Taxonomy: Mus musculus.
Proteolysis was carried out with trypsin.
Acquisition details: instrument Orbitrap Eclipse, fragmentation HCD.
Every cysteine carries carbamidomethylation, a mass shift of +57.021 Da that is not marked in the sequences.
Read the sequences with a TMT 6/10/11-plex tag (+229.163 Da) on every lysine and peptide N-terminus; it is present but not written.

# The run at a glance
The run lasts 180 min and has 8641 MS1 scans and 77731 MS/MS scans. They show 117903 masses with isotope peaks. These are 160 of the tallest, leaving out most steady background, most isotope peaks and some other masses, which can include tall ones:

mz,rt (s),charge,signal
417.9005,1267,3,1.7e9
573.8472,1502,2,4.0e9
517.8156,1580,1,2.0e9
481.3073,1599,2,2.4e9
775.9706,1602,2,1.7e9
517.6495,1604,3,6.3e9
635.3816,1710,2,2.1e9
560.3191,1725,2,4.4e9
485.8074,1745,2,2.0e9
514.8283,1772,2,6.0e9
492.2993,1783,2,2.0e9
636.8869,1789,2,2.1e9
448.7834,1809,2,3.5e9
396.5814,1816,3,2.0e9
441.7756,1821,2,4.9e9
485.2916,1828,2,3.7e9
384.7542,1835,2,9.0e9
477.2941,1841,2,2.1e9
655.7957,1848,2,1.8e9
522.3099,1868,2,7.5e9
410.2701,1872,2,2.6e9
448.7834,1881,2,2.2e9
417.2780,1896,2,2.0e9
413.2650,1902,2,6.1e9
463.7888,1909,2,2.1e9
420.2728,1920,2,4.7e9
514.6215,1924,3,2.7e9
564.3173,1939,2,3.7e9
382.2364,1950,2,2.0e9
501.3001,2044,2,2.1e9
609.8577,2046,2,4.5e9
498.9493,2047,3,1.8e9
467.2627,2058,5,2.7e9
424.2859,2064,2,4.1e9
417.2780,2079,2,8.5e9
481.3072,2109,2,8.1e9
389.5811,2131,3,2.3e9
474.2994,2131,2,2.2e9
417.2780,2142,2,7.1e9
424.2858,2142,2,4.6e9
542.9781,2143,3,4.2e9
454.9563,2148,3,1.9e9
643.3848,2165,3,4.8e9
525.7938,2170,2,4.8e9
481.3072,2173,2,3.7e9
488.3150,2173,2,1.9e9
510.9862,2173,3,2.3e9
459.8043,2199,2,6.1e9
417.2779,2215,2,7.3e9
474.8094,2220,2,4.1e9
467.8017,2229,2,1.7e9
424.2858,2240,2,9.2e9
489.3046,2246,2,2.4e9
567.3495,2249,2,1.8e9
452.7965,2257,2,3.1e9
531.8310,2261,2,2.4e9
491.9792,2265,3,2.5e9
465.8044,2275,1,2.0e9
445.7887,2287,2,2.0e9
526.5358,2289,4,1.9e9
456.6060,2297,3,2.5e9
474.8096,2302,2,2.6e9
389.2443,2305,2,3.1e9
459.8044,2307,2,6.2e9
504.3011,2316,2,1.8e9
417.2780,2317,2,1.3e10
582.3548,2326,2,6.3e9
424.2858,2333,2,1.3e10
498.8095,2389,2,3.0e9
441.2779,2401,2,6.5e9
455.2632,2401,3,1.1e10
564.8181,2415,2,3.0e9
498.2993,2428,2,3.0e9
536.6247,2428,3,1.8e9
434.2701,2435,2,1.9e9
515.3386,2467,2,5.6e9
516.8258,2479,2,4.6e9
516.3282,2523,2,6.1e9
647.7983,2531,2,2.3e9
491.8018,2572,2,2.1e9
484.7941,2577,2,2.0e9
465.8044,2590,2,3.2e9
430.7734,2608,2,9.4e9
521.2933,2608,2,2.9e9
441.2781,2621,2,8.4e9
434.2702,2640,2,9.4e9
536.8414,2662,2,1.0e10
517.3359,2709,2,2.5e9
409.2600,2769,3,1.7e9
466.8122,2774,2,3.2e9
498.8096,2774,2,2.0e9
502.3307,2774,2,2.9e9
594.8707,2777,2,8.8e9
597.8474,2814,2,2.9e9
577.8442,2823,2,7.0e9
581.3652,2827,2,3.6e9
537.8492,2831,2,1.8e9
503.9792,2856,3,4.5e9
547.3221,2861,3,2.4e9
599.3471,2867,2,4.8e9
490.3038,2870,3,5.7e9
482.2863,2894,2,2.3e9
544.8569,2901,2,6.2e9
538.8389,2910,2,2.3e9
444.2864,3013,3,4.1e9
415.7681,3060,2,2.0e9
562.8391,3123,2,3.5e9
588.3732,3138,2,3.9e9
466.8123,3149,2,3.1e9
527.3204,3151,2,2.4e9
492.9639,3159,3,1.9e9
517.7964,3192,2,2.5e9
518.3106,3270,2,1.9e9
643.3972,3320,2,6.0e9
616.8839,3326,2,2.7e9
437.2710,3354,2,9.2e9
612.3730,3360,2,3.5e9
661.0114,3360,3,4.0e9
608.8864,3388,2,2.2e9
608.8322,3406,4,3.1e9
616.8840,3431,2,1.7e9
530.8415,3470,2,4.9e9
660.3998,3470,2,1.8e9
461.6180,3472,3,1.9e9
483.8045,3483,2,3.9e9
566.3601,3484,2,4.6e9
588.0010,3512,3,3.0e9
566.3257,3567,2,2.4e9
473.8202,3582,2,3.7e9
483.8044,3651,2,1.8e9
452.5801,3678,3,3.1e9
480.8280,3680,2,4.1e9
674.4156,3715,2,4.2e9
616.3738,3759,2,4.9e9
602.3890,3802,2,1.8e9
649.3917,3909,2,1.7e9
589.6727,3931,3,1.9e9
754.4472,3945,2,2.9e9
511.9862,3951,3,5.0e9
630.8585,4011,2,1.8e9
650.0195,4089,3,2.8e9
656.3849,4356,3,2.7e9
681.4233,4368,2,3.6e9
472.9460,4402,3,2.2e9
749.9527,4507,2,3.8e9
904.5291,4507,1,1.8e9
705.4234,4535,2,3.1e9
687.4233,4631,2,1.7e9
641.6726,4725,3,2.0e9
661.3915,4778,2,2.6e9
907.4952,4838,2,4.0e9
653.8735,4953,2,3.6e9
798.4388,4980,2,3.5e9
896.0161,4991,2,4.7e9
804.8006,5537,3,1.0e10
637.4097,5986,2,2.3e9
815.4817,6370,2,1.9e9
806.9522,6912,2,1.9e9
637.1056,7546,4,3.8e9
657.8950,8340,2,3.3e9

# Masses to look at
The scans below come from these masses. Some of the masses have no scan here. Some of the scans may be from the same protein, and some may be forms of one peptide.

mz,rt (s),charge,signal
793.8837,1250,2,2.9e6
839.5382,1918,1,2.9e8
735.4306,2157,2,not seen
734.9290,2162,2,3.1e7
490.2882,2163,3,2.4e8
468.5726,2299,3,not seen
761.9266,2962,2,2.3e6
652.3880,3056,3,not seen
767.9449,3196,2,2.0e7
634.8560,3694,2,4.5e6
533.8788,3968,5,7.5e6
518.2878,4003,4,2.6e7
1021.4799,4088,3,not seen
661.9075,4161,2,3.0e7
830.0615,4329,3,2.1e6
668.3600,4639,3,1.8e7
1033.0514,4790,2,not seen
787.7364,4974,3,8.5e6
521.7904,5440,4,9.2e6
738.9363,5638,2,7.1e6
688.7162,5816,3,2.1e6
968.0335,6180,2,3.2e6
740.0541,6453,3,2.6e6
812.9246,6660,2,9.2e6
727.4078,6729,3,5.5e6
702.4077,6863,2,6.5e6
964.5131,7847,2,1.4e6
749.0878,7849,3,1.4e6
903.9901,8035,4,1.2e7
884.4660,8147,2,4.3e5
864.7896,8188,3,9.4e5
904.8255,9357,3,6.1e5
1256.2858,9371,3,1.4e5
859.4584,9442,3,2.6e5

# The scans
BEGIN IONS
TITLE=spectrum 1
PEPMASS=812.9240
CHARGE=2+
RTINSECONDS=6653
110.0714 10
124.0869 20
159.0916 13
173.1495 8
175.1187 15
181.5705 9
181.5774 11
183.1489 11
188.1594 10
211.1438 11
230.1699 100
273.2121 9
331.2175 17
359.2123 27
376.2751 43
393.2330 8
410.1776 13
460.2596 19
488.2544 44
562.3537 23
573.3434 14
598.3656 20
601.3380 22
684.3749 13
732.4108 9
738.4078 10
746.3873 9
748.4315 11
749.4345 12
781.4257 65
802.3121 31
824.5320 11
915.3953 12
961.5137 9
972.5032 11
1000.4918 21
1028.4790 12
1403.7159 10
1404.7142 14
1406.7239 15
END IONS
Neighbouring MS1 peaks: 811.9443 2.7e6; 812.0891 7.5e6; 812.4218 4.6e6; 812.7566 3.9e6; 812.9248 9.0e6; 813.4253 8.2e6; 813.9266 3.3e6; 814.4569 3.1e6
Fragment assignments: 376.2751 is y1; 562.3537 is y2; 748.4315 is y3; 359.2123 is b1; 488.2544 is b2; 601.3380 is b3; 684.3749 is b4-CH4SO; 331.2175 is a1; 460.2596 is a2; 573.3434 is a3; 159.0916 is imm(W); 230.1699 is intact tag
Best match: EELM(ox)EWWK
Certainty: almost certain, 99%
From: Carboxypeptidase E (Cpe, Q00493)

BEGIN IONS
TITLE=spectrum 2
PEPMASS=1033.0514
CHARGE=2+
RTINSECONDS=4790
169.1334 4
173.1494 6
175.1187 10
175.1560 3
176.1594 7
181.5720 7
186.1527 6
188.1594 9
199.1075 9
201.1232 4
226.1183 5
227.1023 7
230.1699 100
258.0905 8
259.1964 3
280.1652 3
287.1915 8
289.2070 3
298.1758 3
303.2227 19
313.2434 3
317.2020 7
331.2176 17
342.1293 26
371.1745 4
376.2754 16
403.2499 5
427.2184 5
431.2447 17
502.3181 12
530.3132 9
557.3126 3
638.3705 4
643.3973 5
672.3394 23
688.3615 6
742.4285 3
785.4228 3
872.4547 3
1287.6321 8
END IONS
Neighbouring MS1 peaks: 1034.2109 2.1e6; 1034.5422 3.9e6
Fragment assignments: 376.2754 is y1; 638.3705 is y3; 317.2020 is b1; 431.2447 is b2; 530.3132 is b3; 643.3973 is b4; 289.2070 is a1; 403.2499 is a2; 502.3181 is a3; 230.1699 is intact tag
Best match: SNVLTGSAPQQDFDK
Certainty: highly likely, 90%
From: Zinc finger protein 532 (Znf532, Q6NXK2)

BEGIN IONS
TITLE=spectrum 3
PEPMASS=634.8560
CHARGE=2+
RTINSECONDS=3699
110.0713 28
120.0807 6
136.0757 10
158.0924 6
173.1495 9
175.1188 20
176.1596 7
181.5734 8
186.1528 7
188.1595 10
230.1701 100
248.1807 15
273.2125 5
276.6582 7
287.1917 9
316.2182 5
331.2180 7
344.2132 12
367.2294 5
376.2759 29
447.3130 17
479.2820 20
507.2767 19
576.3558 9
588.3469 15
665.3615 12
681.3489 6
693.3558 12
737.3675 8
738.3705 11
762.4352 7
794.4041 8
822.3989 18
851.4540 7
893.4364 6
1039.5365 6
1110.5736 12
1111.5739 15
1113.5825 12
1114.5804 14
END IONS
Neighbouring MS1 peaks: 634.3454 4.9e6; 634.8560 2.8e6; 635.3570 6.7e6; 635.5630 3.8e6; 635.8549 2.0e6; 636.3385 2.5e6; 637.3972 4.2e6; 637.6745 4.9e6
Fragment assignments: 376.2759 is y1; 447.3130 is y2; 576.3558 is y3; 762.4352 is y4; 287.1917 is b1; 344.2132 is b2; 507.2767 is b3; 693.3558 is b4; 822.3989 is b5; 893.4364 is b6; 316.2182 is a2; 479.2820 is a3; 665.3615 is a4; 794.4041 is a5; 136.0757 is imm(Y); 230.1701 is intact tag
Best match: GGYWEAK
Certainty: almost certain, 99%
From: Oxysterol-binding protein 2 (Osbp2, Q5QNQ6)

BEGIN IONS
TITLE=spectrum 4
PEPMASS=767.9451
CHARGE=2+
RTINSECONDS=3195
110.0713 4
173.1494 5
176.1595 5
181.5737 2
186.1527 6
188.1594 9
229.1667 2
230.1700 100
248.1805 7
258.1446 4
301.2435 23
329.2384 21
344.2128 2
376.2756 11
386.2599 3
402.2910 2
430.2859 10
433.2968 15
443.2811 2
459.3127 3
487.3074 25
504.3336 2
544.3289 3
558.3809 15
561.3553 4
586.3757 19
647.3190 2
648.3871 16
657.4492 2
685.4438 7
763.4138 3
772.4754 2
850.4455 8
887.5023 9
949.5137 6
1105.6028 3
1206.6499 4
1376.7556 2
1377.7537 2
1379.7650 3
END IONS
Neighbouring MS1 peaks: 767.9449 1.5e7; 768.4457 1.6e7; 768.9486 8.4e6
Fragment assignments: 376.2756 is y1; 433.2968 is y2; 561.3553 is y3; 648.3871 is y4; 763.4138 is y5; 850.4455 is y6; 949.5137 is y7; 1105.6028 is y9; 1206.6499 is y10; 329.2384 is b1; 430.2859 is b2; 487.3074 is b3; 586.3757 is b4; 685.4438 is b5; 772.4754 is b6; 887.5023 is b7; 544.3289 is y3-NH3; 301.2435 is a1; 402.2910 is a2; 459.3127 is a3; 558.3809 is a4; 657.4492 is a5; 258.1446 is int TGV; 230.1700 is intact tag
Best match: VTGVVSDSQGK
Certainty: almost certain, 99%
From: Oxysterol-binding protein 2 (Osbp2, Q5QNQ6)

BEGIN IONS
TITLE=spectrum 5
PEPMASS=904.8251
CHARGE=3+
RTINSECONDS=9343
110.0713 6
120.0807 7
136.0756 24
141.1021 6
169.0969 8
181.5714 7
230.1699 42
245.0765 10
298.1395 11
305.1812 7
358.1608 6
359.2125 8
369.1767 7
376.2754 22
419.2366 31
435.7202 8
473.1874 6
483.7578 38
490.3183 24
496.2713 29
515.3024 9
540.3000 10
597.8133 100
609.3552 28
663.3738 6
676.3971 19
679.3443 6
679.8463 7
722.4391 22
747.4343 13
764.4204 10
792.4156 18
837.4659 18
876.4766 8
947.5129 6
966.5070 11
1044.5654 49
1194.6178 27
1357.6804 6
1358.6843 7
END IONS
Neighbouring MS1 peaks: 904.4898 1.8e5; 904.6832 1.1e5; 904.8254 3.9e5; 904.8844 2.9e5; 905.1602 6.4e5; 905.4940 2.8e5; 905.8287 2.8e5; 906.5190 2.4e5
Fragment assignments: 376.2754 is y1; 490.3183 is y2; 676.3971 is y3; 747.4343 is y4; 876.4766 is y5; 947.5129 is y6; 1044.5654 is y7; 359.2125 is b1; 496.2713 is b2; 609.3552 is b3; 305.1812 is b3(2+); 722.4391 is b4; 837.4659 is b5; 419.2366 is b5(2+); 966.5070 is b6; 483.7578 is b6(2+); 540.3000 is b7(2+); 1194.6178 is b8; 597.8133 is b8(2+); 1357.6804 is b9; 679.3443 is b9(2+); 141.1021 is int PA-CO; 169.0969 is int PA; 245.0765 is int DE; 298.1395 is int PAE; 358.1608 is int IDE; 369.1767 is int PAEA; 473.1874 is int DELD; 110.0713 is imm(H); 136.0756 is imm(Y); 230.1699 is intact tag; 679.8463 is b9(2+) iso1; 1358.6843 is b9 iso1
Best match: EHLIDELDYVLVPAEAWNK
Certainty: almost certain, 99%
From: Ubiquitin carboxyl-terminal hydrolase 4 (Usp4, P35123)

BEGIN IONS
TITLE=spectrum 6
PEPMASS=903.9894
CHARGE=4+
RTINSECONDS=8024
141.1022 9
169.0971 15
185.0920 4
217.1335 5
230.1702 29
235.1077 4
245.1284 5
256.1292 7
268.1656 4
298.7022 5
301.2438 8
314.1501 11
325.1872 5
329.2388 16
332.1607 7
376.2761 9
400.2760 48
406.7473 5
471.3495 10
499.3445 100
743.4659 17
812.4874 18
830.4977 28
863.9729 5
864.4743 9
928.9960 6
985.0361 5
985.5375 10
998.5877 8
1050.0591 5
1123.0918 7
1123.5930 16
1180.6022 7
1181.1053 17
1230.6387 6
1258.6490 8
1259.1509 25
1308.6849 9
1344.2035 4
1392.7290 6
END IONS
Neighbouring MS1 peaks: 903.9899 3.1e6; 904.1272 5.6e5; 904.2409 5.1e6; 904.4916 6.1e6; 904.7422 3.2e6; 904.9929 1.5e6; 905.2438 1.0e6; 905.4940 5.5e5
Fragment assignments: 376.2761 is y1; 863.9729 is y10(2+); 985.0361 is y12(2+); 1123.0918 is y14(2+); 1180.6022 is y15(2+); 1258.6490 is y17(2+); 329.2388 is b1; 400.2760 is b2; 499.3445 is b3; 743.4659 is b5; 830.4977 is b6; 998.5877 is b8; 812.4874 is b6-H2O; 301.2438 is a1; 471.3495 is a3; 141.1022 is int PA-CO; 169.0971 is int PA; 185.0920 is int SP; 217.1335 is int PF-CO; 235.1077 is int FS; 245.1284 is int PF; 256.1292 is int SPA; 268.1656 is int AVP; 314.1501 is int PFS-H2O; 325.1872 is int PAVG; 332.1607 is int PFS; 230.1702 is intact tag; 864.4743 is y10(2+) iso1; 985.5375 is y12(2+) iso1; 1123.5930 is y14(2+) iso1; 1181.1053 is y15(2+) iso1
Best match: VAVPFSPAVGVDFELESFSERKEEEK
Certainty: highly likely, 90%
From: Carboxypeptidase E (Cpe, Q00493)

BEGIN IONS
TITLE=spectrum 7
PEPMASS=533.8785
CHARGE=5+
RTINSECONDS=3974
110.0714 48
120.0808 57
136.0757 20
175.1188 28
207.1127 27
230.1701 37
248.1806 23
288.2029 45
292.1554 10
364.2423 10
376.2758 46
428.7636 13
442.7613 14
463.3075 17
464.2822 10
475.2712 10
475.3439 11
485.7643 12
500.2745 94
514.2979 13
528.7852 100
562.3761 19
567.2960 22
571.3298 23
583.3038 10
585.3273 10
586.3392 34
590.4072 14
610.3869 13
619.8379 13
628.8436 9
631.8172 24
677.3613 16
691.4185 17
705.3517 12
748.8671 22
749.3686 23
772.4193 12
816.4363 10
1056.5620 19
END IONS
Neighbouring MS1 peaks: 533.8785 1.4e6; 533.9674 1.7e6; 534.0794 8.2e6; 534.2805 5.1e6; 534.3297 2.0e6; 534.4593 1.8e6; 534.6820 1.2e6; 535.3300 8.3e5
Fragment assignments: 175.1188 is y1; 288.2029 is y2; 514.2979 is y4; 677.3613 is y5; 485.7643 is y7(2+); 567.2960 is y8(2+); 631.8172 is y9(2+); 705.3517 is y10(2+); 748.8671 is y11(2+); 442.7613 is b5(2+); 500.2745 is b6(2+); 1056.5620 is b7; 528.7852 is b7(2+); 585.3273 is b8(2+); 628.8436 is b9(2+); 816.4363 is y6-NH3; 610.3869 is b3-NH3; 619.8379 is b9-H2O(2+); 110.0714 is imm(H); 120.0808 is imm(F); 136.0757 is imm(Y); 230.1701 is intact tag; 749.3686 is y11(2+) iso1
Best match: RLQQEDGISFEYHRYPELR
Certainty: almost certain, 99%
From: Carboxypeptidase E (Cpe, Q00493)
Probable second peptide in the scan: LQDWHEVSK (3+), giving 376.2758 is y1; 463.3075 is y2; 562.3761 is y3; 586.3392 is b3; 691.4185 is y4; 772.4193 is b4

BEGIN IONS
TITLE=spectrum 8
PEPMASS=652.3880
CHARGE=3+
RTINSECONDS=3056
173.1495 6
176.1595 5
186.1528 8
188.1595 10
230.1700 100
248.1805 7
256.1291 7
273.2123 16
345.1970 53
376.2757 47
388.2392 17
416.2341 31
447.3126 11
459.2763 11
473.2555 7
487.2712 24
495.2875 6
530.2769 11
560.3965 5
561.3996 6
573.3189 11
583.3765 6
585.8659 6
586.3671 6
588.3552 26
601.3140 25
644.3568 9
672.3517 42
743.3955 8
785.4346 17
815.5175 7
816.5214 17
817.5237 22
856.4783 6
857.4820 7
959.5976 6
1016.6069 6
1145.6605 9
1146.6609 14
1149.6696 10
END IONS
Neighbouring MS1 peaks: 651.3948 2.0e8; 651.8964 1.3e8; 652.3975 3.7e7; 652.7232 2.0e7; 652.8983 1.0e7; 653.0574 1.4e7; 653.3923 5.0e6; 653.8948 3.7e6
Fragment assignments: 376.2757 is y1; 588.3552 is y3; 585.8659 is y6(2+); 345.1970 is b1; 473.2555 is b2; 530.2769 is b3; 601.3140 is b4; 672.3517 is b5; 785.4346 is b6; 573.3189 is a4; 644.3568 is a5; 583.3765 is int PQK; 230.1700 is intact tag; 586.3671 is y6(2+) iso1
Best match: DQGAALPQKPDK
Certainty: almost certain, 99%
From: non-specific serine/threonine protein kinase (Araf, E9Q0P8)

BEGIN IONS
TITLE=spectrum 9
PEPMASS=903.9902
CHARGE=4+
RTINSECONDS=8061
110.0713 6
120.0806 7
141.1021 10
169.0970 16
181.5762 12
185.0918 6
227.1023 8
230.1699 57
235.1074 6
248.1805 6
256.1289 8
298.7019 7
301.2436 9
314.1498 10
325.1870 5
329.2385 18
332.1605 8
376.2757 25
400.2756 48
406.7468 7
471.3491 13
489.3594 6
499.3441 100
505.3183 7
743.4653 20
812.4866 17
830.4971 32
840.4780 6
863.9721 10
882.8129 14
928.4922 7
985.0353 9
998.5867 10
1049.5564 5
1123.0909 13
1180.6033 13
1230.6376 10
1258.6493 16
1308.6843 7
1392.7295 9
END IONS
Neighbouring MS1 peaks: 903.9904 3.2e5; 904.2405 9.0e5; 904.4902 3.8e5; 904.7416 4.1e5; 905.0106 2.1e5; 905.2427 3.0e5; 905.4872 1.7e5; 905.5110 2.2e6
Same precursor as scan 6. Shared peaks include that scan's b6, b8, y1, y10(2+), y12(2+), y14(2+), y15(2+) and y17(2+).
Fragment assignments: 376.2757 is y1; 505.3183 is y2; 863.9721 is y10(2+); 928.4922 is y11(2+); 985.0353 is y12(2+); 1049.5564 is y13(2+); 1123.0909 is y14(2+); 1180.6033 is y15(2+); 1258.6493 is y17(2+); 329.2385 is b1; 400.2756 is b2; 499.3441 is b3; 743.4653 is b5; 830.4971 is b6; 998.5867 is b8; 812.4866 is b6-H2O; 301.2436 is a1; 471.3491 is a3; 141.1021 is int PA-CO; 169.0970 is int PA; 185.0918 is int SP; 235.1074 is int FS; 256.1289 is int SPA; 314.1498 is int PFS-H2O; 325.1870 is int PAVG; 332.1605 is int PFS; 120.0806 is imm(F); 230.1699 is intact tag
Best match: VAVPFSPAVGVDFELESFSERKEEEK
Certainty: almost certain, 99%
From: Carboxypeptidase E (Cpe, Q00493)

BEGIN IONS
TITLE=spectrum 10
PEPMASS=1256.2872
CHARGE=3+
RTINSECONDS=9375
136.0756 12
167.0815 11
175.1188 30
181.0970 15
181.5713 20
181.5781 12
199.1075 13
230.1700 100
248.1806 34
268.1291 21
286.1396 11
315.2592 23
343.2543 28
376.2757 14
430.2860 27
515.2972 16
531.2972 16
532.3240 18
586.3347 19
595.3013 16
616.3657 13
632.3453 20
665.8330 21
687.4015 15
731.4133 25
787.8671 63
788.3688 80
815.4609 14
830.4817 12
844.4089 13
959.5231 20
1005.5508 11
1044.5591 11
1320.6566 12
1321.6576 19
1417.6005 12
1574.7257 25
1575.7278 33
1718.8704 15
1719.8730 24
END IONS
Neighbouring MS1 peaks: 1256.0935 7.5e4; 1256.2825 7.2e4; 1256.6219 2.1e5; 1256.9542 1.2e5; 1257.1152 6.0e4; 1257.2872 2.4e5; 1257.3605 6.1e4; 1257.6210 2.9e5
Fragment assignments: 175.1188 is y1; 532.3240 is y4; 343.2543 is b1; 430.2860 is b2; 616.3657 is b3; 687.4015 is b4; 815.4609 is b5; 665.8330 is b9(2+); 1574.7257 is b11; 787.8671 is b11(2+); 844.4089 is b12(2+); 515.2972 is y4-NH3; 1005.5508 is y8-CH4SO; 1320.6566 is y11-CH4SO; 1718.8704 is y15-CH4SO; 315.2592 is a1; 268.1291 is int PST-H2O; 286.1396 is int PST; 136.0756 is imm(Y); 230.1700 is intact tag; 788.3688 is b11(2+) iso1; 1575.7278 is b11 iso1; 1719.8730 is y15-CH4SO iso1
Best match: LSWAQERDDEDIPTVPSTLGEELM(ox)YNPFLR
Certainty: highly likely, 90%
From: Hydroxyacylglutathione hydrolase-like protein (Haghl, Q9DB32)

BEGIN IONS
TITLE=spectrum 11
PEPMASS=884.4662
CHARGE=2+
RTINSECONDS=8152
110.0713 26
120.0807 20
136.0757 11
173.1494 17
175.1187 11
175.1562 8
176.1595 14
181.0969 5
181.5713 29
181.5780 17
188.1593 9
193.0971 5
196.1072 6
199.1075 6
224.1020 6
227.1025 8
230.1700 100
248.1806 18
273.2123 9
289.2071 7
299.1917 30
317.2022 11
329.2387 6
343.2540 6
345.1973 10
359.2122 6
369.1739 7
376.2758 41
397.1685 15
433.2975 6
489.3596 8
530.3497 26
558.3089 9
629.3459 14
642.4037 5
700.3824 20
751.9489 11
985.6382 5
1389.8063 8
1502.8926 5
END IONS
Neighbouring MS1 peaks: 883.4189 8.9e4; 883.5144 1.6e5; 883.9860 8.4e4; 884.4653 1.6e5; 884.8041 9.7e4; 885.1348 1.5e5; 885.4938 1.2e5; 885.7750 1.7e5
Fragment assignments: -
Best match: no confident match

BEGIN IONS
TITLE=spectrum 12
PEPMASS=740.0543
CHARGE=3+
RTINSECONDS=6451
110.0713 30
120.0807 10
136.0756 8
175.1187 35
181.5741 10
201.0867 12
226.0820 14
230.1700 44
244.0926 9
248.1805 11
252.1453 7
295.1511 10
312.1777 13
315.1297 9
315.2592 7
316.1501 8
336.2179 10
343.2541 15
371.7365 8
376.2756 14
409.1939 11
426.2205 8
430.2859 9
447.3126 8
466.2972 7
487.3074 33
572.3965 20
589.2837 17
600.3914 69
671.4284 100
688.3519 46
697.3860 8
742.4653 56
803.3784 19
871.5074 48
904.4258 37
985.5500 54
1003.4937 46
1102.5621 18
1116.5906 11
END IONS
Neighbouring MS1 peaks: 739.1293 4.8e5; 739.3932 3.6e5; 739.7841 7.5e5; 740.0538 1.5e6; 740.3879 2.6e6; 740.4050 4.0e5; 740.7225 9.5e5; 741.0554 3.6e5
Fragment assignments: 175.1187 is y1; 312.1777 is y2; 426.2205 is y3; 589.2837 is y4; 688.3519 is y5; 803.3784 is y6; 904.4258 is y7; 1003.4937 is y8; 1102.5621 is y9; 343.2541 is b1; 430.2859 is b2; 487.3074 is b3; 600.3914 is b4; 671.4284 is b5; 742.4653 is b6; 871.5074 is b7; 985.5500 is b8; 1116.5906 is b9; 409.1939 is y3-NH3; 315.2592 is a1; 572.3965 is a4; 201.0867 is int AE; 226.0820 is int EN-H2O; 244.0926 is int EN; 315.1297 is int AEN; 316.1501 is int VTD; 110.0713 is imm(H); 136.0756 is imm(Y); 230.1700 is intact tag
Best match: LSGIAAENMVVTDVYNHR
Certainty: almost certain, 99%
From: Ubiquitin carboxyl-terminal hydrolase 4 (Usp4, P35123)

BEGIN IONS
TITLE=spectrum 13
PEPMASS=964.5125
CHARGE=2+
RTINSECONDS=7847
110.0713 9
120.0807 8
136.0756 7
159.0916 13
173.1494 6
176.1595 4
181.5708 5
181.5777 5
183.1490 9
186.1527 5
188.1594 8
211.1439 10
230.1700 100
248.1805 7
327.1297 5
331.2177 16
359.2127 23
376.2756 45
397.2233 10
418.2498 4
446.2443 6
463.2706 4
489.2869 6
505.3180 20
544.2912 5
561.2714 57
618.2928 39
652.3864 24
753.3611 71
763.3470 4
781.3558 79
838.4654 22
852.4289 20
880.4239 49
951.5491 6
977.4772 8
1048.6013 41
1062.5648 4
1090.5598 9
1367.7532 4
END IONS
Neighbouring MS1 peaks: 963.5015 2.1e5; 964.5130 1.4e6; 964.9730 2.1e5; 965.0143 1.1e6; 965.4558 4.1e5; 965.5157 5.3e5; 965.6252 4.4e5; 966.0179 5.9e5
Fragment assignments: 376.2756 is y1; 505.3180 is y2; 652.3864 is y3; 838.4654 is y4; 951.5491 is y5; 1048.6013 is y6; 1367.7532 is y9; 359.2127 is b1; 446.2443 is b2; 561.2714 is b3; 618.2928 is b4; 781.3558 is b5; 880.4239 is b6; 977.4772 is b7; 1090.5598 is b8; 763.3470 is b5-H2O; 331.2177 is a1; 418.2498 is a2; 753.3611 is a5; 852.4289 is a6; 1062.5648 is a8; 183.1490 is int PL-CO; 211.1439 is int PL; 397.2233 is int PLW; 544.2912 is int PLWF; 120.0807 is imm(F); 136.0756 is imm(Y); 159.0916 is imm(W); 230.1700 is intact tag
Best match: ESDGYVPLWFEK
Certainty: almost certain, 99%
From: Oxysterol-binding protein 2 (Osbp2, Q5QNQ6)

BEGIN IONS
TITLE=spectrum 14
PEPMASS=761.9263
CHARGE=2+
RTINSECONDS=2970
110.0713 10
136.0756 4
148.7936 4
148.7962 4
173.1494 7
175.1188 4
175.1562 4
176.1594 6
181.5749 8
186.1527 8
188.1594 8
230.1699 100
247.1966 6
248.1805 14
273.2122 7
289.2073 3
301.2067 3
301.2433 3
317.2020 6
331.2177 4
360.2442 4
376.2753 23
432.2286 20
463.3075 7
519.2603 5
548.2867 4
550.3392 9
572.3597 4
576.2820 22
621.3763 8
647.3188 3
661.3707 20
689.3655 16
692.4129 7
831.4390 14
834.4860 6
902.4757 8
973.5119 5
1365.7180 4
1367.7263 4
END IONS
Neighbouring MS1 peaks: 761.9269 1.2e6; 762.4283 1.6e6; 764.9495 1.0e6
Fragment assignments: 376.2753 is y1; 463.3075 is y2; 550.3392 is y3; 621.3763 is y4; 692.4129 is y5; 834.4860 is y7; 317.2020 is b1; 432.2286 is b2; 519.2603 is b3; 576.2820 is b4; 689.3655 is b5; 831.4390 is b7; 902.4757 is b8; 973.5119 is b9; 289.2073 is a1; 548.2867 is a4; 661.3707 is a5; 230.1699 is intact tag
Best match: SDSGIAAAASSK
Certainty: almost certain, 99%
From: Zinc finger protein 532 (Znf532, Q6NXK2)

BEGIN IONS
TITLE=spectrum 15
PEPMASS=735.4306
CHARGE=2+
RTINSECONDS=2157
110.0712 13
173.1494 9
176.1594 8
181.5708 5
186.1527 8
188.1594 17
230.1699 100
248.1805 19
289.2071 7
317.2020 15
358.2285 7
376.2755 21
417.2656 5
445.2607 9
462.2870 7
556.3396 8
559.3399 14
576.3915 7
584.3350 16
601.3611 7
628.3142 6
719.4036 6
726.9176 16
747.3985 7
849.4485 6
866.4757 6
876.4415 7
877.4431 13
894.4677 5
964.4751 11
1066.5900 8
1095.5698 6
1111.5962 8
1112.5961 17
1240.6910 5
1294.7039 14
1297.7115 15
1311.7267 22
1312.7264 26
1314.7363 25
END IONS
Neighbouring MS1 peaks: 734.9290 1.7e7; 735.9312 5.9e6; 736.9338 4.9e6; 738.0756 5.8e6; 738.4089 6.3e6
Fragment assignments: 376.2755 is y1; 576.3915 is y3; 317.2020 is b1; 445.2607 is b2; 601.3611 is b3; 584.3350 is b3-NH3; 747.3985 is b4-NH3; 876.4415 is b5-NH3; 289.2071 is a1; 417.2656 is a2; 230.1699 is intact tag; 877.4431 is b5-NH3 iso1
Best match: SQRYESLK isolated at M+1
Certainty: almost certain, 98%
From: Large ribosomal subunit protein eL29 (Rpl29, P47915)

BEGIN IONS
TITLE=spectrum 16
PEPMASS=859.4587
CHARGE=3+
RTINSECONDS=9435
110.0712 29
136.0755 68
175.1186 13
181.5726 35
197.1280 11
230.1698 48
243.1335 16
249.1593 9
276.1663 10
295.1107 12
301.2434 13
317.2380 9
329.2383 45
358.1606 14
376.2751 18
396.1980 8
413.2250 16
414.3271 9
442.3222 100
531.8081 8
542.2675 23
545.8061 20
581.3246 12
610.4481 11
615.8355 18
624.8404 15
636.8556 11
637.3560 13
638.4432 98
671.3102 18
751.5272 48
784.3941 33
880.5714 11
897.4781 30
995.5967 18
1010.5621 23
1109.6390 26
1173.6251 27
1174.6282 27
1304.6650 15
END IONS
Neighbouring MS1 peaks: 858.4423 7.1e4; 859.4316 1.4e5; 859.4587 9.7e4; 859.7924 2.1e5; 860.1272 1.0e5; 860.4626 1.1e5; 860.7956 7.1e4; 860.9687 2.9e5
Fragment assignments: 175.1186 is y1; 276.1663 is y2; 413.2250 is y3; 542.2675 is y4; 671.3102 is y5; 784.3941 is y6; 897.4781 is y7; 1010.5621 is y8; 1173.6251 is y9; 1304.6650 is y10; 329.2383 is b1; 442.3222 is b2; 638.4432 is b4; 751.5272 is b5; 880.5714 is b6; 995.5967 is b7; 1109.6390 is b8; 396.1980 is y3-NH3; 301.2434 is a1; 414.3271 is a2; 610.4481 is a4; 197.1280 is int PV; 243.1335 is int LE; 295.1107 is int YM; 358.1606 is int LED; 110.0712 is imm(H); 136.0755 is imm(Y); 230.1698 is intact tag; 1174.6282 is y9 iso1
Best match: VIPVLEDNYMYLIIEEHTR
Certainty: almost certain, 99%
From: Hydroxyacylglutathione hydrolase-like protein (Haghl, Q9DB32)

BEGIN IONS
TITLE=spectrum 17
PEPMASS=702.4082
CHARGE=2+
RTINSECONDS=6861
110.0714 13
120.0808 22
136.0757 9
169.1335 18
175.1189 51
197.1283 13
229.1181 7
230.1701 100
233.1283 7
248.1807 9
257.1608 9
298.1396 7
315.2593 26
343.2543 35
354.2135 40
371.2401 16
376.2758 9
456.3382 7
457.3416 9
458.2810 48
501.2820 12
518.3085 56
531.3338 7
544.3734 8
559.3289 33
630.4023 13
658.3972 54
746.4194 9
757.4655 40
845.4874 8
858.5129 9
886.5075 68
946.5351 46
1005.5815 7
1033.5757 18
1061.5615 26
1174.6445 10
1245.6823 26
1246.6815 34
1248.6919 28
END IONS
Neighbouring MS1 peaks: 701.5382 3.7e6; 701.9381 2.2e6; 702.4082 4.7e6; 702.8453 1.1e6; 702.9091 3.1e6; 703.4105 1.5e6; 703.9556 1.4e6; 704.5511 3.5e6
Fragment assignments: 175.1189 is y1; 371.2401 is y3; 518.3085 is y4; 746.4194 is y6; 845.4874 is y7; 946.5351 is y8; 1061.5615 is y9; 343.2543 is b1; 458.2810 is b2; 559.3289 is b3; 658.3972 is b4; 757.4655 is b5; 886.5075 is b6; 1033.5757 is b7; 257.1608 is y2-NH3; 354.2135 is y3-NH3; 501.2820 is y4-NH3; 315.2593 is a1; 531.3338 is a3; 630.4023 is a4; 858.5129 is a6; 1005.5815 is a7; 169.1335 is int PV-CO; 197.1283 is int PV; 229.1181 is int VE; 120.0808 is imm(F); 230.1701 is intact tag
Best match: LDTVVEFPVR
Certainty: almost certain, 99%
From: Ubiquitin carboxyl-terminal hydrolase 4 (Usp4, P35123)

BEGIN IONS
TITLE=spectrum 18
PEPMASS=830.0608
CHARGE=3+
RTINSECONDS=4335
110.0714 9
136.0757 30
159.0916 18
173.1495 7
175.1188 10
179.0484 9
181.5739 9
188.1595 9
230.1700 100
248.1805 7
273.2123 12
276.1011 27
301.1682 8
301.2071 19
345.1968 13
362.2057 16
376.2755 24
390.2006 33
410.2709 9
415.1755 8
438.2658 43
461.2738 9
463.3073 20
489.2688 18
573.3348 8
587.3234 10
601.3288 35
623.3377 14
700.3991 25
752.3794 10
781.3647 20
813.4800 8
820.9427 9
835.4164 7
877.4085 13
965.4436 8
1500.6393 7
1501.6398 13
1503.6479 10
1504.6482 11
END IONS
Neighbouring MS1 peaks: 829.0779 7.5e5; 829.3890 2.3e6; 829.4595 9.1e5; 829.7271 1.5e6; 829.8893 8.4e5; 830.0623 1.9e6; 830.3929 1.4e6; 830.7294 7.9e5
Fragment assignments: 376.2755 is y1; 463.3073 is y2; 623.3377 is y3; 752.3794 is y4; 301.2071 is b1; 438.2658 is b2; 601.3288 is b3; 301.1682 is b3(2+); 700.3991 is b4; 813.4800 is b5; 835.4164 is y5-CH4SO; 273.2123 is a1; 410.2709 is a2; 573.3348 is a3; 276.1011 is int QM(ox); 110.0714 is imm(H); 136.0757 is imm(Y); 159.0916 is imm(W); 230.1700 is intact tag
Best match: AHYVLSGSWDDQM(ox)ECSK isolated at M+1
Certainty: more likely than not, 75%
Other possibilities: AHYVLSGSW(ox)DDQMECSK isolated at M+1 [less likely, 25%]
The fragments leave the site open.
From: Oxysterol-binding protein 2 (Osbp2, Q5QNQ6)

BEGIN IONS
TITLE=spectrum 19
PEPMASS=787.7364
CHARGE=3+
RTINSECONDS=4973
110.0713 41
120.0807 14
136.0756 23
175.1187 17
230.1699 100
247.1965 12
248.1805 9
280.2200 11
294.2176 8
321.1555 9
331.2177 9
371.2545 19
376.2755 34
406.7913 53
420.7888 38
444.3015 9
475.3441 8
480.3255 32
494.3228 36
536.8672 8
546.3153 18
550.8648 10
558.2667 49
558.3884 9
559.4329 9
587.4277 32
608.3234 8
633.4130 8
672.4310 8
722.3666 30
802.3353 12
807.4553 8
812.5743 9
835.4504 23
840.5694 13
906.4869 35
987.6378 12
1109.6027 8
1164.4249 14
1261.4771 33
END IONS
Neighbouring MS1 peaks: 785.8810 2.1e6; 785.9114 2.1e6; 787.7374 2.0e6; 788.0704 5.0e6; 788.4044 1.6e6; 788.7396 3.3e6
Fragment assignments: 175.1187 is y1; 558.2667 is y4; 802.3353 is y6; 1164.4249 is y9; 1261.4771 is y10; 587.4277 is b1; 294.2176 is b1(2+); 371.2545 is b3(2+); 840.5694 is b4; 420.7888 is b4(2+); 987.6378 is b5; 494.3228 is b5(2+); 550.8648 is b6(2+); 321.1555 is y2-NH3; 559.4329 is a1; 812.5743 is a4; 120.0807 is imm(F); 136.0756 is imm(Y); 230.1699 is intact tag
Best match: KPGVFIPSCDEDGYYR
Certainty: almost certain, 99%
From: Testican-2 (Spock2, Q9ER58)
Probable second peptide in the scan: SYQNLAHLPPSYESAVK (3+), giving 376.2755 is y1; 475.3441 is y2; 608.3234 is b3; 633.4130 is y4; 722.3666 is b4; 835.4504 is b5; 906.4869 is b6; 1109.6027 is y8

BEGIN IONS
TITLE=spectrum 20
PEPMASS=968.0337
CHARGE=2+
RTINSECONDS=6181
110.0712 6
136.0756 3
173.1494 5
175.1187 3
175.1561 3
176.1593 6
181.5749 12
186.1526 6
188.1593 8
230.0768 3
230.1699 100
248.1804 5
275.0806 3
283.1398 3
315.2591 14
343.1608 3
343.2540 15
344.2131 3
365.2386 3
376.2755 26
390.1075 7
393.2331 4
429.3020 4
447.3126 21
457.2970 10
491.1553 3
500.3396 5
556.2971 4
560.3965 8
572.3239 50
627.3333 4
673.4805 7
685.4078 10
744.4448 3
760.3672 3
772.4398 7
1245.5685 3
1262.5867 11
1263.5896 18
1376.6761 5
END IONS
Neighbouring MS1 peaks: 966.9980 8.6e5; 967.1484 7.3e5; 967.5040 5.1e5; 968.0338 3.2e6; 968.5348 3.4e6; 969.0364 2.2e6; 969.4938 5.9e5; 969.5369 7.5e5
Fragment assignments: 376.2755 is y1; 447.3126 is y2; 560.3965 is y3; 673.4805 is y4; 343.2540 is b1; 457.2970 is b2; 572.3239 is b3; 685.4078 is b4; 772.4398 is b5; 1262.5867 is b9; 1245.5685 is b9-NH3; 315.2591 is a1; 429.3020 is a2; 744.4448 is a5; 230.0768 is int ND; 275.0806 is int CN; 343.1608 is int NDL; 390.1075 is int CND; 491.1553 is int TCND; 230.1699 is intact tag
Best match: LNDLSTCNDLIAK
Certainty: almost certain, 99%
From: Oxysterol-binding protein 2 (Osbp2, Q5QNQ6)

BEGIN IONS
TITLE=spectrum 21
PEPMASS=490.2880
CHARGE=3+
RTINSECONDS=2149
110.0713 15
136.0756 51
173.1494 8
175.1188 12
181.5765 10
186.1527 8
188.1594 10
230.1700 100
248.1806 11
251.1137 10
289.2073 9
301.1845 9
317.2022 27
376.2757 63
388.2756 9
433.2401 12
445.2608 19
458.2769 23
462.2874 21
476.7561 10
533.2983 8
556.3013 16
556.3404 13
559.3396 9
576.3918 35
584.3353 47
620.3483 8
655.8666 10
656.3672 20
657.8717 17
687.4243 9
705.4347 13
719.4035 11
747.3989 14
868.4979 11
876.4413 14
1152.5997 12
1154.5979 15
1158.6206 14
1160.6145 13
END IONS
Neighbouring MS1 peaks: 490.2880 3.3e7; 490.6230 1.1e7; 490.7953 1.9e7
Fragment assignments: 376.2757 is y1; 576.3918 is y3; 705.4347 is y4; 868.4979 is y5; 317.2022 is b1; 445.2608 is b2; 301.1845 is b3(2+); 687.4243 is y4-H2O; 584.3353 is b3-NH3; 747.3989 is b4-NH3; 876.4413 is b5-NH3; 289.2073 is a1; 136.0756 is imm(Y); 230.1700 is intact tag
Best match: SQRYESLK
Certainty: almost certain, 99%
From: Large ribosomal subunit protein eL29 (Rpl29, P47915)

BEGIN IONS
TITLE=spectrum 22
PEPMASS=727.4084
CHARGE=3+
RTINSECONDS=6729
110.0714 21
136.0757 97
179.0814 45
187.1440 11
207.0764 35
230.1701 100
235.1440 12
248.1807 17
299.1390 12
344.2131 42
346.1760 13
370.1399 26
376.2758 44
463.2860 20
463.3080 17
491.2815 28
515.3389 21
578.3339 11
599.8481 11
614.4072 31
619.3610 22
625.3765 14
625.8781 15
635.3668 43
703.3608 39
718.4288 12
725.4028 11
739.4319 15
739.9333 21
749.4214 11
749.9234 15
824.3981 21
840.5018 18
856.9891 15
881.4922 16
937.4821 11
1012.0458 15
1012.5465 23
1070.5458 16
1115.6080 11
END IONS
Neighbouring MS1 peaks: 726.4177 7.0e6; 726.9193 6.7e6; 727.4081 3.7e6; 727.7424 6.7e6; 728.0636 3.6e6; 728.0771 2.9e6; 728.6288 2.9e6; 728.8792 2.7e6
Fragment assignments: 376.2758 is y1; 619.3610 is y3; 718.4288 is y4; 881.4922 is y5; 625.3765 is y8(2+); 739.4319 is y10(2+); 344.2131 is b1; 491.2815 is b2; 703.3608 is b4; 1070.5458 is b7-NH3; 463.2860 is a2; 136.0757 is imm(Y); 230.1701 is intact tag; 625.8781 is y8(2+) iso1; 739.9333 is y10(2+) iso1
Best match: NFPDLDRIVYVNEK
Certainty: almost certain, 99%
From: Carboxypeptidase E (Cpe, Q00493)

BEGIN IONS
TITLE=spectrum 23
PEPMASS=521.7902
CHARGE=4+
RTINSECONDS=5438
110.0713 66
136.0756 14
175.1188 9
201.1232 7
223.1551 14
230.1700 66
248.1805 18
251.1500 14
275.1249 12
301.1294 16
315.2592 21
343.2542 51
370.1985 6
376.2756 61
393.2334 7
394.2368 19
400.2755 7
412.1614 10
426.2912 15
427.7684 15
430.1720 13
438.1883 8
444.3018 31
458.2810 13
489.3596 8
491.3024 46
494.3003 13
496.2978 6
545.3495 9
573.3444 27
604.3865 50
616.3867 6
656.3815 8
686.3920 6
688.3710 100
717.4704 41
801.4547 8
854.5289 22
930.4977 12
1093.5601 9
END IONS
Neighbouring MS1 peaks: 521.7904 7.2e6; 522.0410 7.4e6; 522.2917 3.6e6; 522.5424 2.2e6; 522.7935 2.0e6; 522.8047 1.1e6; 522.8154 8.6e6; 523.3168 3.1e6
Fragment assignments: 376.2756 is y1; 491.3024 is y2; 604.3865 is y3; 717.4704 is y4; 854.5289 is y5; 427.7684 is y5(2+); 496.2978 is y6(2+); 343.2542 is b1; 444.3018 is b2; 573.3444 is b3; 688.3710 is b4; 801.4547 is b5; 930.4977 is b6; 1093.5601 is b7; 426.2912 is b2-H2O; 315.2592 is a1; 545.3495 is a3; 223.1551 is int HL-CO; 251.1500 is int HL; 275.1249 is int HH; 301.1294 is int YH; 412.1614 is int EYH-H2O; 430.1720 is int EYH; 438.1883 is int YHH; 110.0713 is imm(H); 136.0756 is imm(Y); 230.1700 is intact tag
Best match: LTEDLEYHHLLDK
Certainty: almost certain, 99%
From: Oxysterol-binding protein 2 (Osbp2, Q5QNQ6)

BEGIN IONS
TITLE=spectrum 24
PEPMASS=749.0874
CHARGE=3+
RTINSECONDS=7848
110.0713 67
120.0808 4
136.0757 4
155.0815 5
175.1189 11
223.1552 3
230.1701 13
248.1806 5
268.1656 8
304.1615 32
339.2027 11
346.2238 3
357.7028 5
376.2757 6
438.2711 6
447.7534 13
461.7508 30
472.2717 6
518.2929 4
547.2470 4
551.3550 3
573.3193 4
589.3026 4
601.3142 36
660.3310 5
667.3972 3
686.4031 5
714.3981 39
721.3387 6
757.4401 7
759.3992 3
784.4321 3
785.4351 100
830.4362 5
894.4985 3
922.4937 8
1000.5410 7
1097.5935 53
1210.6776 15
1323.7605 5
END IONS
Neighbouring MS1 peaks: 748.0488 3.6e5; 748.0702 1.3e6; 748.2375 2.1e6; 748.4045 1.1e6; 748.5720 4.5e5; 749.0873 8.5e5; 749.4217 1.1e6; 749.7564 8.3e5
Fragment assignments: 175.1189 is y1; 304.1615 is y2; 547.2470 is y5; 660.3310 is y6; 759.3992 is y7; 830.4362 is y8; 1000.5410 is y10; 1097.5935 is y11; 1210.6776 is y12; 1323.7605 is y13; 472.2717 is b3; 601.3142 is b4; 714.3981 is b5; 785.4351 is b6; 922.4937 is b7; 461.7508 is b7(2+); 518.2929 is b8(2+); 573.3193 is a4; 686.4031 is a5; 757.4401 is a6; 894.4985 is a7; 155.0815 is int PG; 268.1656 is int LPG; 339.2027 is int PGLA; 438.2711 is int PGLAV; 551.3550 is int PGLAVL; 110.0713 is imm(H); 230.1701 is intact tag
Best match: GNAELAHILPGLAVLGADER
Certainty: almost certain, 99%
From: Hydroxyacylglutathione hydrolase-like protein (Haghl, Q9DB32)

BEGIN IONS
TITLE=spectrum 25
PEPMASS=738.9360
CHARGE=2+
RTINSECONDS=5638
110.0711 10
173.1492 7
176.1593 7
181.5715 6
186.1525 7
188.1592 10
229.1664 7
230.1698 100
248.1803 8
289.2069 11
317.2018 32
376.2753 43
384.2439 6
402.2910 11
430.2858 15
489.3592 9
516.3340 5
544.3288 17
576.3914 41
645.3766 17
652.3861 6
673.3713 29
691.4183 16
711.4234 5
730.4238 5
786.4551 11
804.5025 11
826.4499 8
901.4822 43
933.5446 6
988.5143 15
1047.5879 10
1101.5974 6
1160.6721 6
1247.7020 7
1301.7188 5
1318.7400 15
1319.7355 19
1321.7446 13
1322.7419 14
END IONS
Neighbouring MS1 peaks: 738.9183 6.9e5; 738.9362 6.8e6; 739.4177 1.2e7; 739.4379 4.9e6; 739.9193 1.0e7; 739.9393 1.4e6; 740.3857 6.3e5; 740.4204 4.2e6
Fragment assignments: 376.2753 is y1; 489.3592 is y2; 576.3914 is y3; 691.4183 is y4; 804.5025 is y5; 933.5446 is y6; 1047.5879 is y7; 1160.6721 is y8; 317.2018 is b1; 430.2858 is b2; 544.3288 is b3; 673.3713 is b4; 786.4551 is b5; 901.4822 is b6; 988.5143 is b7; 1101.5974 is b8; 289.2069 is a1; 402.2910 is a2; 516.3340 is a3; 645.3766 is a4; 730.4238 is parent-NH3(2+); 230.1698 is intact tag
Best match: SLNELDSLK
Certainty: almost certain, 99%
From: Oxysterol-binding protein 2 (Osbp2, Q5QNQ6)

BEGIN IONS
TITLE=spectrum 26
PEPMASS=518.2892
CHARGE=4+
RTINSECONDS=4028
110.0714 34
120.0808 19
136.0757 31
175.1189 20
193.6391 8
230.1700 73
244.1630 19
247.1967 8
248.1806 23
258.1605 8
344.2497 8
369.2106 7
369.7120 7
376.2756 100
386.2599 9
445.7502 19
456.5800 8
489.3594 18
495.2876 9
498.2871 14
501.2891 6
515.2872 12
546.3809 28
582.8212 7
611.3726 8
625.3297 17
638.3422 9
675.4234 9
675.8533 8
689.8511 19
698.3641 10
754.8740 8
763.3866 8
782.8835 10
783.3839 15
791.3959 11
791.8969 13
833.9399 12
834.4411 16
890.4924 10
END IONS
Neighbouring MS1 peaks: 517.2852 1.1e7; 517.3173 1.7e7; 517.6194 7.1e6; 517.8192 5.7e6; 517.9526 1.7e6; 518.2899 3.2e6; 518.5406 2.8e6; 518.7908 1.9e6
Fragment assignments: 376.2756 is y1; 489.3594 is y2; 546.3809 is y3; 675.4234 is y4; 193.6391 is b1(2+); 258.1605 is b2(2+); 890.4924 is b5; 445.7502 is b5(2+); 698.3641 is b9(2+); 791.3959 is b11(2+); 833.9399 is y12-H2O(2+); 498.2871 is b2-NH3; 611.3726 is b3-NH3; 515.2872 is b6-NH3(2+); 625.3297 is b8-NH3(2+); 689.8511 is b9-NH3(2+); 782.8835 is b11-NH3(2+); 120.0808 is imm(F); 136.0757 is imm(Y); 230.1700 is intact tag; 783.3839 is b11-NH3(2+) iso1; 791.8969 is b11(2+) iso1; 834.4411 is y12-H2O(2+) iso1
Best match: REIFDRYGEEGLK
Certainty: almost certain, 99%
From: DnaJ homolog subfamily B member 1 (Dnajb1, Q9QYJ3)

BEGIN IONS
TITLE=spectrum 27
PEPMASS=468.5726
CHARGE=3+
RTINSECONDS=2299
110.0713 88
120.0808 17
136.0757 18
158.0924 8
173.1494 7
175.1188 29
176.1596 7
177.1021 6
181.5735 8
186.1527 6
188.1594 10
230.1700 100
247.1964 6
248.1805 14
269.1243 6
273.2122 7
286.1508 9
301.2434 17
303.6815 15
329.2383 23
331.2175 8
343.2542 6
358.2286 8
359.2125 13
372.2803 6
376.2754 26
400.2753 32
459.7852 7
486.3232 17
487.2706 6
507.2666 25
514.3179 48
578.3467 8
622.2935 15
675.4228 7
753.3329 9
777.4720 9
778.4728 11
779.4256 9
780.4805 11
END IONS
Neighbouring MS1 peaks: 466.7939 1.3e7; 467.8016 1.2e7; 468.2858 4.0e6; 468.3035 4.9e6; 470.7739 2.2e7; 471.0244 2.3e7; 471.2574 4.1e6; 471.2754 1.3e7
Fragment assignments: 175.1188 is y1; 507.2666 is y4; 622.2935 is y5; 753.3329 is y6; 329.2383 is b1; 400.2753 is b2; 514.3179 is b3; 158.0924 is y1-NH3; 286.1508 is y2-NH3; 301.2434 is a1; 372.2803 is a2; 486.3232 is a3; 110.0713 is imm(H); 120.0808 is imm(F); 230.1700 is intact tag
Best match: VANHMDGFQR
Certainty: almost certain, 99%
From: Phosphatidylinositol-3-phosphatase SAC1 (Sacm1l, Q9EP69)

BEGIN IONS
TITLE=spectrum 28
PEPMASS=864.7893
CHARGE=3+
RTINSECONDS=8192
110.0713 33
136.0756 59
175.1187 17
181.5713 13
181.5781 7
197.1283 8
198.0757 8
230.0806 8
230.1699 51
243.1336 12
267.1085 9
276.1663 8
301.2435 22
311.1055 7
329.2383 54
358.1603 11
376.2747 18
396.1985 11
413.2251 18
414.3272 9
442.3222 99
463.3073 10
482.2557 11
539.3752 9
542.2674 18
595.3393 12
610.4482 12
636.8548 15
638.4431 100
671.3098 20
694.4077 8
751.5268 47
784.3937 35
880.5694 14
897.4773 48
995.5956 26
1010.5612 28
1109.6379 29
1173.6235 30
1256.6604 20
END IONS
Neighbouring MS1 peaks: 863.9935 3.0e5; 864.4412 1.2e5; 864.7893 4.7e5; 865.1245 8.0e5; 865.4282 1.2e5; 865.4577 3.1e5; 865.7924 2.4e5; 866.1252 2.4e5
Against scan 16, the neutral mass is about 15.99 Da heavier. The peaks in common include that scan's y2, y3, y4, y5, y6, y7, y8 and y9.
Fragment assignments: 175.1187 is y1; 276.1663 is y2; 413.2251 is y3; 542.2674 is y4; 671.3098 is y5; 784.3937 is y6; 897.4773 is y7; 1010.5612 is y8; 1173.6235 is y9; 329.2383 is b1; 442.3222 is b2; 539.3752 is b3; 638.4431 is b4; 751.5268 is b5; 880.5694 is b6; 995.5956 is b7; 1109.6379 is b8; 396.1985 is y3-NH3; 1256.6604 is y10-CH4SO; 301.2435 is a1; 414.3272 is a2; 610.4482 is a4; 197.1283 is int PV; 243.1336 is int LE; 267.1085 is int EH; 311.1055 is int YM(ox); 358.1603 is int LED; 110.0713 is imm(H); 136.0756 is imm(Y); 230.1699 is intact tag
Best match: VIPVLEDNYM(ox)YLIIEEHTR
Certainty: almost certain, 99%
From: Hydroxyacylglutathione hydrolase-like protein (Haghl, Q9DB32)

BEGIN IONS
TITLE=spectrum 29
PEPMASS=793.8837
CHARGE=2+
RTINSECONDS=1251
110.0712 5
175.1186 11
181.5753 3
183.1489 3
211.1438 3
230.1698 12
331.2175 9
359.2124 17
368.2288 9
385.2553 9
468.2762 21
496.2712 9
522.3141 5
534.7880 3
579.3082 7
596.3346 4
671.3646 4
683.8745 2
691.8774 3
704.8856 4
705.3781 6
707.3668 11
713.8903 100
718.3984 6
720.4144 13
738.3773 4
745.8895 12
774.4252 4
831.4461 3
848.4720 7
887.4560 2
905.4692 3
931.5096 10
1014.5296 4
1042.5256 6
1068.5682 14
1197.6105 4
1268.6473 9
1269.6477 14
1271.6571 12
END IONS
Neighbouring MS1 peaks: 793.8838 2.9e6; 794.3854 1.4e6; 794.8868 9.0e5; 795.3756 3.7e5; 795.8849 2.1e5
Fragment assignments: -
Best match: no reliable match

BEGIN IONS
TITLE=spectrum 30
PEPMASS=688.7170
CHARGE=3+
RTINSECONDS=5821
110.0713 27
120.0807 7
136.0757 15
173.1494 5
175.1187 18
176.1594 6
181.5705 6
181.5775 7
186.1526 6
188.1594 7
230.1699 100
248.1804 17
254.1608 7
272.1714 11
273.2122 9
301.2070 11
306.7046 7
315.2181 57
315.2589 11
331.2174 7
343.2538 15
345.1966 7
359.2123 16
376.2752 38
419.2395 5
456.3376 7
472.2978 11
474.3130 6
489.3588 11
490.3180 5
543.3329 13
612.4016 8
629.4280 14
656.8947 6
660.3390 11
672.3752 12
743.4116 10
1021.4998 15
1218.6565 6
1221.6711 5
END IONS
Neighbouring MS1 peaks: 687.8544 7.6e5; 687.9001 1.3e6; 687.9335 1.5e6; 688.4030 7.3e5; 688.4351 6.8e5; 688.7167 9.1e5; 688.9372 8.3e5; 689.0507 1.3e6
Fragment assignments: 376.2752 is y1; 629.4280 is y3; 315.2181 is y3(2+); 359.2123 is b1; 472.2978 is b2; 543.3329 is b3; 672.3752 is b4; 743.4116 is b5; 1021.4998 is b7; 612.4016 is y3-NH3; 306.7046 is y3-NH3(2+); 331.2174 is a1; 136.0757 is imm(Y); 230.1699 is intact tag
Best match: EIAEAYDVLSDPRK
Certainty: almost certain, 99%
From: DnaJ homolog subfamily B member 1 (Dnajb1, Q9QYJ3)

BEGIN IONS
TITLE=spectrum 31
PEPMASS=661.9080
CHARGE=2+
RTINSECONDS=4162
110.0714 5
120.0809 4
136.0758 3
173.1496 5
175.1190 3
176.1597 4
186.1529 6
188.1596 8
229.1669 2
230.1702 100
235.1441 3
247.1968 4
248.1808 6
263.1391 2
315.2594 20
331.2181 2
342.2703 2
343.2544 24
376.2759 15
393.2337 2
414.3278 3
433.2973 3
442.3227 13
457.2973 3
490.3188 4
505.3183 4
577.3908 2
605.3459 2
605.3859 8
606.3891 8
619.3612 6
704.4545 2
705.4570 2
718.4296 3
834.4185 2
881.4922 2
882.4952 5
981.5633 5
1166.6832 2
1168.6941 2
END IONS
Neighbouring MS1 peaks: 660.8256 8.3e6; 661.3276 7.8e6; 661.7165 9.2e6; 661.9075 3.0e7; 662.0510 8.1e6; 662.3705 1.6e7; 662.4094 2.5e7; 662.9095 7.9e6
Against scan 22, this peptide measures about 857.40 Da lighter. The peaks in common include that scan's y1, y3, y4 and y5.
Fragment assignments: 376.2759 is y1; 505.3183 is y2; 619.3612 is y3; 718.4296 is y4; 881.4922 is y5; 343.2544 is b1; 442.3227 is b2; 605.3859 is b3; 704.4545 is b4; 315.2594 is a1; 414.3278 is a2; 577.3908 is a3; 136.0758 is imm(Y); 230.1702 is intact tag
Best match: IVYVNEK
Certainty: almost certain, 99%
From: Carboxypeptidase E (Cpe, Q00493)

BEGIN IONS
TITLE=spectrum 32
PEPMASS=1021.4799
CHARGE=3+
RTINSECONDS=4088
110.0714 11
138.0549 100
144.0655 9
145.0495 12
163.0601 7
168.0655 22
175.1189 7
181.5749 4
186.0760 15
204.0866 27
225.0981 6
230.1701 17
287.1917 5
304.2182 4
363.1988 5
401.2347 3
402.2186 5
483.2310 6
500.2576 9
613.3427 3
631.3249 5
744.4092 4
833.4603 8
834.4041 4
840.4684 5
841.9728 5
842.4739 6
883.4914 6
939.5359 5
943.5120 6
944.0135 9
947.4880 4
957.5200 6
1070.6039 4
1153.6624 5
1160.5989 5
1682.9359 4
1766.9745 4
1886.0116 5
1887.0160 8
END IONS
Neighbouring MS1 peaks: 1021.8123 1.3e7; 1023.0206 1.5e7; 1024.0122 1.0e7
Fragment assignments: 175.1189 is y1; 363.1988 is y3; 500.2576 is y4; 613.3427 is y5; 840.4684 is y7; 939.5359 is y8; 1153.6624 is y10; 287.1917 is b1; 401.2347 is b2; 631.3249 is b4; 744.4092 is b5; 957.5200 is b7; 1070.6039 is b8; 483.2310 is y4-NH3; 138.0549 is oxonium HexNAc fragment; 144.0655 is oxonium HexNAc fragment; 168.0655 is oxonium HexNAc-2H2O; 186.0760 is oxonium HexNAc-H2O; 204.0866 is oxonium HexNAc; 841.9728 is Y0(2+); 943.5120 is Y1(2+); 1682.9359 is Y0; 1886.0116 is Y1; 225.0981 is int HS; 110.0714 is imm(H); 230.1701 is intact tag; 842.4739 is Y0(2+) iso1; 944.0135 is Y1(2+) iso1; 1887.0160 is Y1 iso1
Best match: GN(HexNAc2Hex6)ETIVNLIHSTR isolated at M+1
Certainty: highly likely, 90%
From: Carboxypeptidase E (Cpe, Q00493)

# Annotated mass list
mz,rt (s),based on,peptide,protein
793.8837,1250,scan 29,not assigned,-
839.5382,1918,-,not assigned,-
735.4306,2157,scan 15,SQRYESLK isolated at M+1,Rpl29
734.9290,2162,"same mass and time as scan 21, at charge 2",SQRYESLK,Rpl29
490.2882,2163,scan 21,SQRYESLK,Rpl29
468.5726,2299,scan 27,VANHMDGFQR,Sacm1l
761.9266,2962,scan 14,SDSGIAAAASSK,Znf532
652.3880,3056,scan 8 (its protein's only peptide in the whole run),DQGAALPQKPDK,Araf (rests on one peptide)
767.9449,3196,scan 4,VTGVVSDSQGK,Osbp2
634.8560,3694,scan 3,GGYWEAK,Osbp2
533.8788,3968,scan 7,RLQQEDGISFEYHRYPELR,Cpe
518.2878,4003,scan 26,REIFDRYGEEGLK,Dnajb1
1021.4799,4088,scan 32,GN(HexNAc2Hex6)ETIVNLIHSTR isolated at M+1,Cpe
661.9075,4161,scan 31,IVYVNEK,Cpe
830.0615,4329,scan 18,AHYVLSGSWDDQM(ox)ECSK isolated at M+1 (site uncertain),Osbp2
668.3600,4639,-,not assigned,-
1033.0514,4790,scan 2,SNVLTGSAPQQDFDK,Znf532
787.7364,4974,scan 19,KPGVFIPSCDEDGYYR,Spock2
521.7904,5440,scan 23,LTEDLEYHHLLDK,Osbp2
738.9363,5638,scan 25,SLNELDSLK,Osbp2
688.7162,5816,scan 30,EIAEAYDVLSDPRK,Dnajb1
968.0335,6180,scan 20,LNDLSTCNDLIAK,Osbp2
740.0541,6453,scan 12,LSGIAAENMVVTDVYNHR,Usp4
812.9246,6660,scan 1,EELM(ox)EWWK,Cpe
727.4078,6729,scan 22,NFPDLDRIVYVNEK,Cpe
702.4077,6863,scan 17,LDTVVEFPVR,Usp4
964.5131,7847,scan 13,ESDGYVPLWFEK,Osbp2
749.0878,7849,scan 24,GNAELAHILPGLAVLGADER,Haghl
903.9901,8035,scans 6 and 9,VAVPFSPAVGVDFELESFSERKEEEK,Cpe
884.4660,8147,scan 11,not assigned,-
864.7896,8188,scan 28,VIPVLEDNYM(ox)YLIIEEHTR,Haghl
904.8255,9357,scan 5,EHLIDELDYVLVPAEAWNK,Usp4
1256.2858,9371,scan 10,LSWAQERDDEDIPTVPSTLGEELM(ox)YNPFLR,Haghl
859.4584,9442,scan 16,VIPVLEDNYMYLIIEEHTR,Haghl

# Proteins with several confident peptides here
- Scans 1, 6, 7, 9, 22, 31 and 32: 6 peptides of Carboxypeptidase E (Cpe, Q00493). These scans cover residues 42-60, 138-150, 190-203 and 435-468 of its 476 residues.
- Scans 2 and 14: 2 peptides of Zinc finger protein 532 (Znf532, Q6NXK2). These scans cover residues 161-175 and 248-259 of its 1036 residues.
- Scans 3, 4, 13, 18, 20, 23 and 25: 7 peptides of Oxysterol-binding protein 2 (Osbp2, Q5QNQ6). These scans cover residues 311-323, 331-339, 551-563, 728-755, 864-875 and 890-896 of its 908 residues.
- Scans 5, 12 and 17: 3 peptides of Ubiquitin carboxyl-terminal hydrolase 4 (Usp4, P35123). These scans cover residues 85-103, 525-542 and 837-846 of its 962 residues.
- Scans 10, 16, 24 and 28: 3 peptides of Hydroxyacylglutathione hydrolase-like protein (Haghl, Q9DB32). These scans cover residues 5-23, 62-81 and 197-226 of its 283 residues.
- Scans 26 and 30: 2 peptides of DnaJ homolog subfamily B member 1 (Dnajb1, Q9QYJ3). These scans cover residues 47-73 of its 340 residues.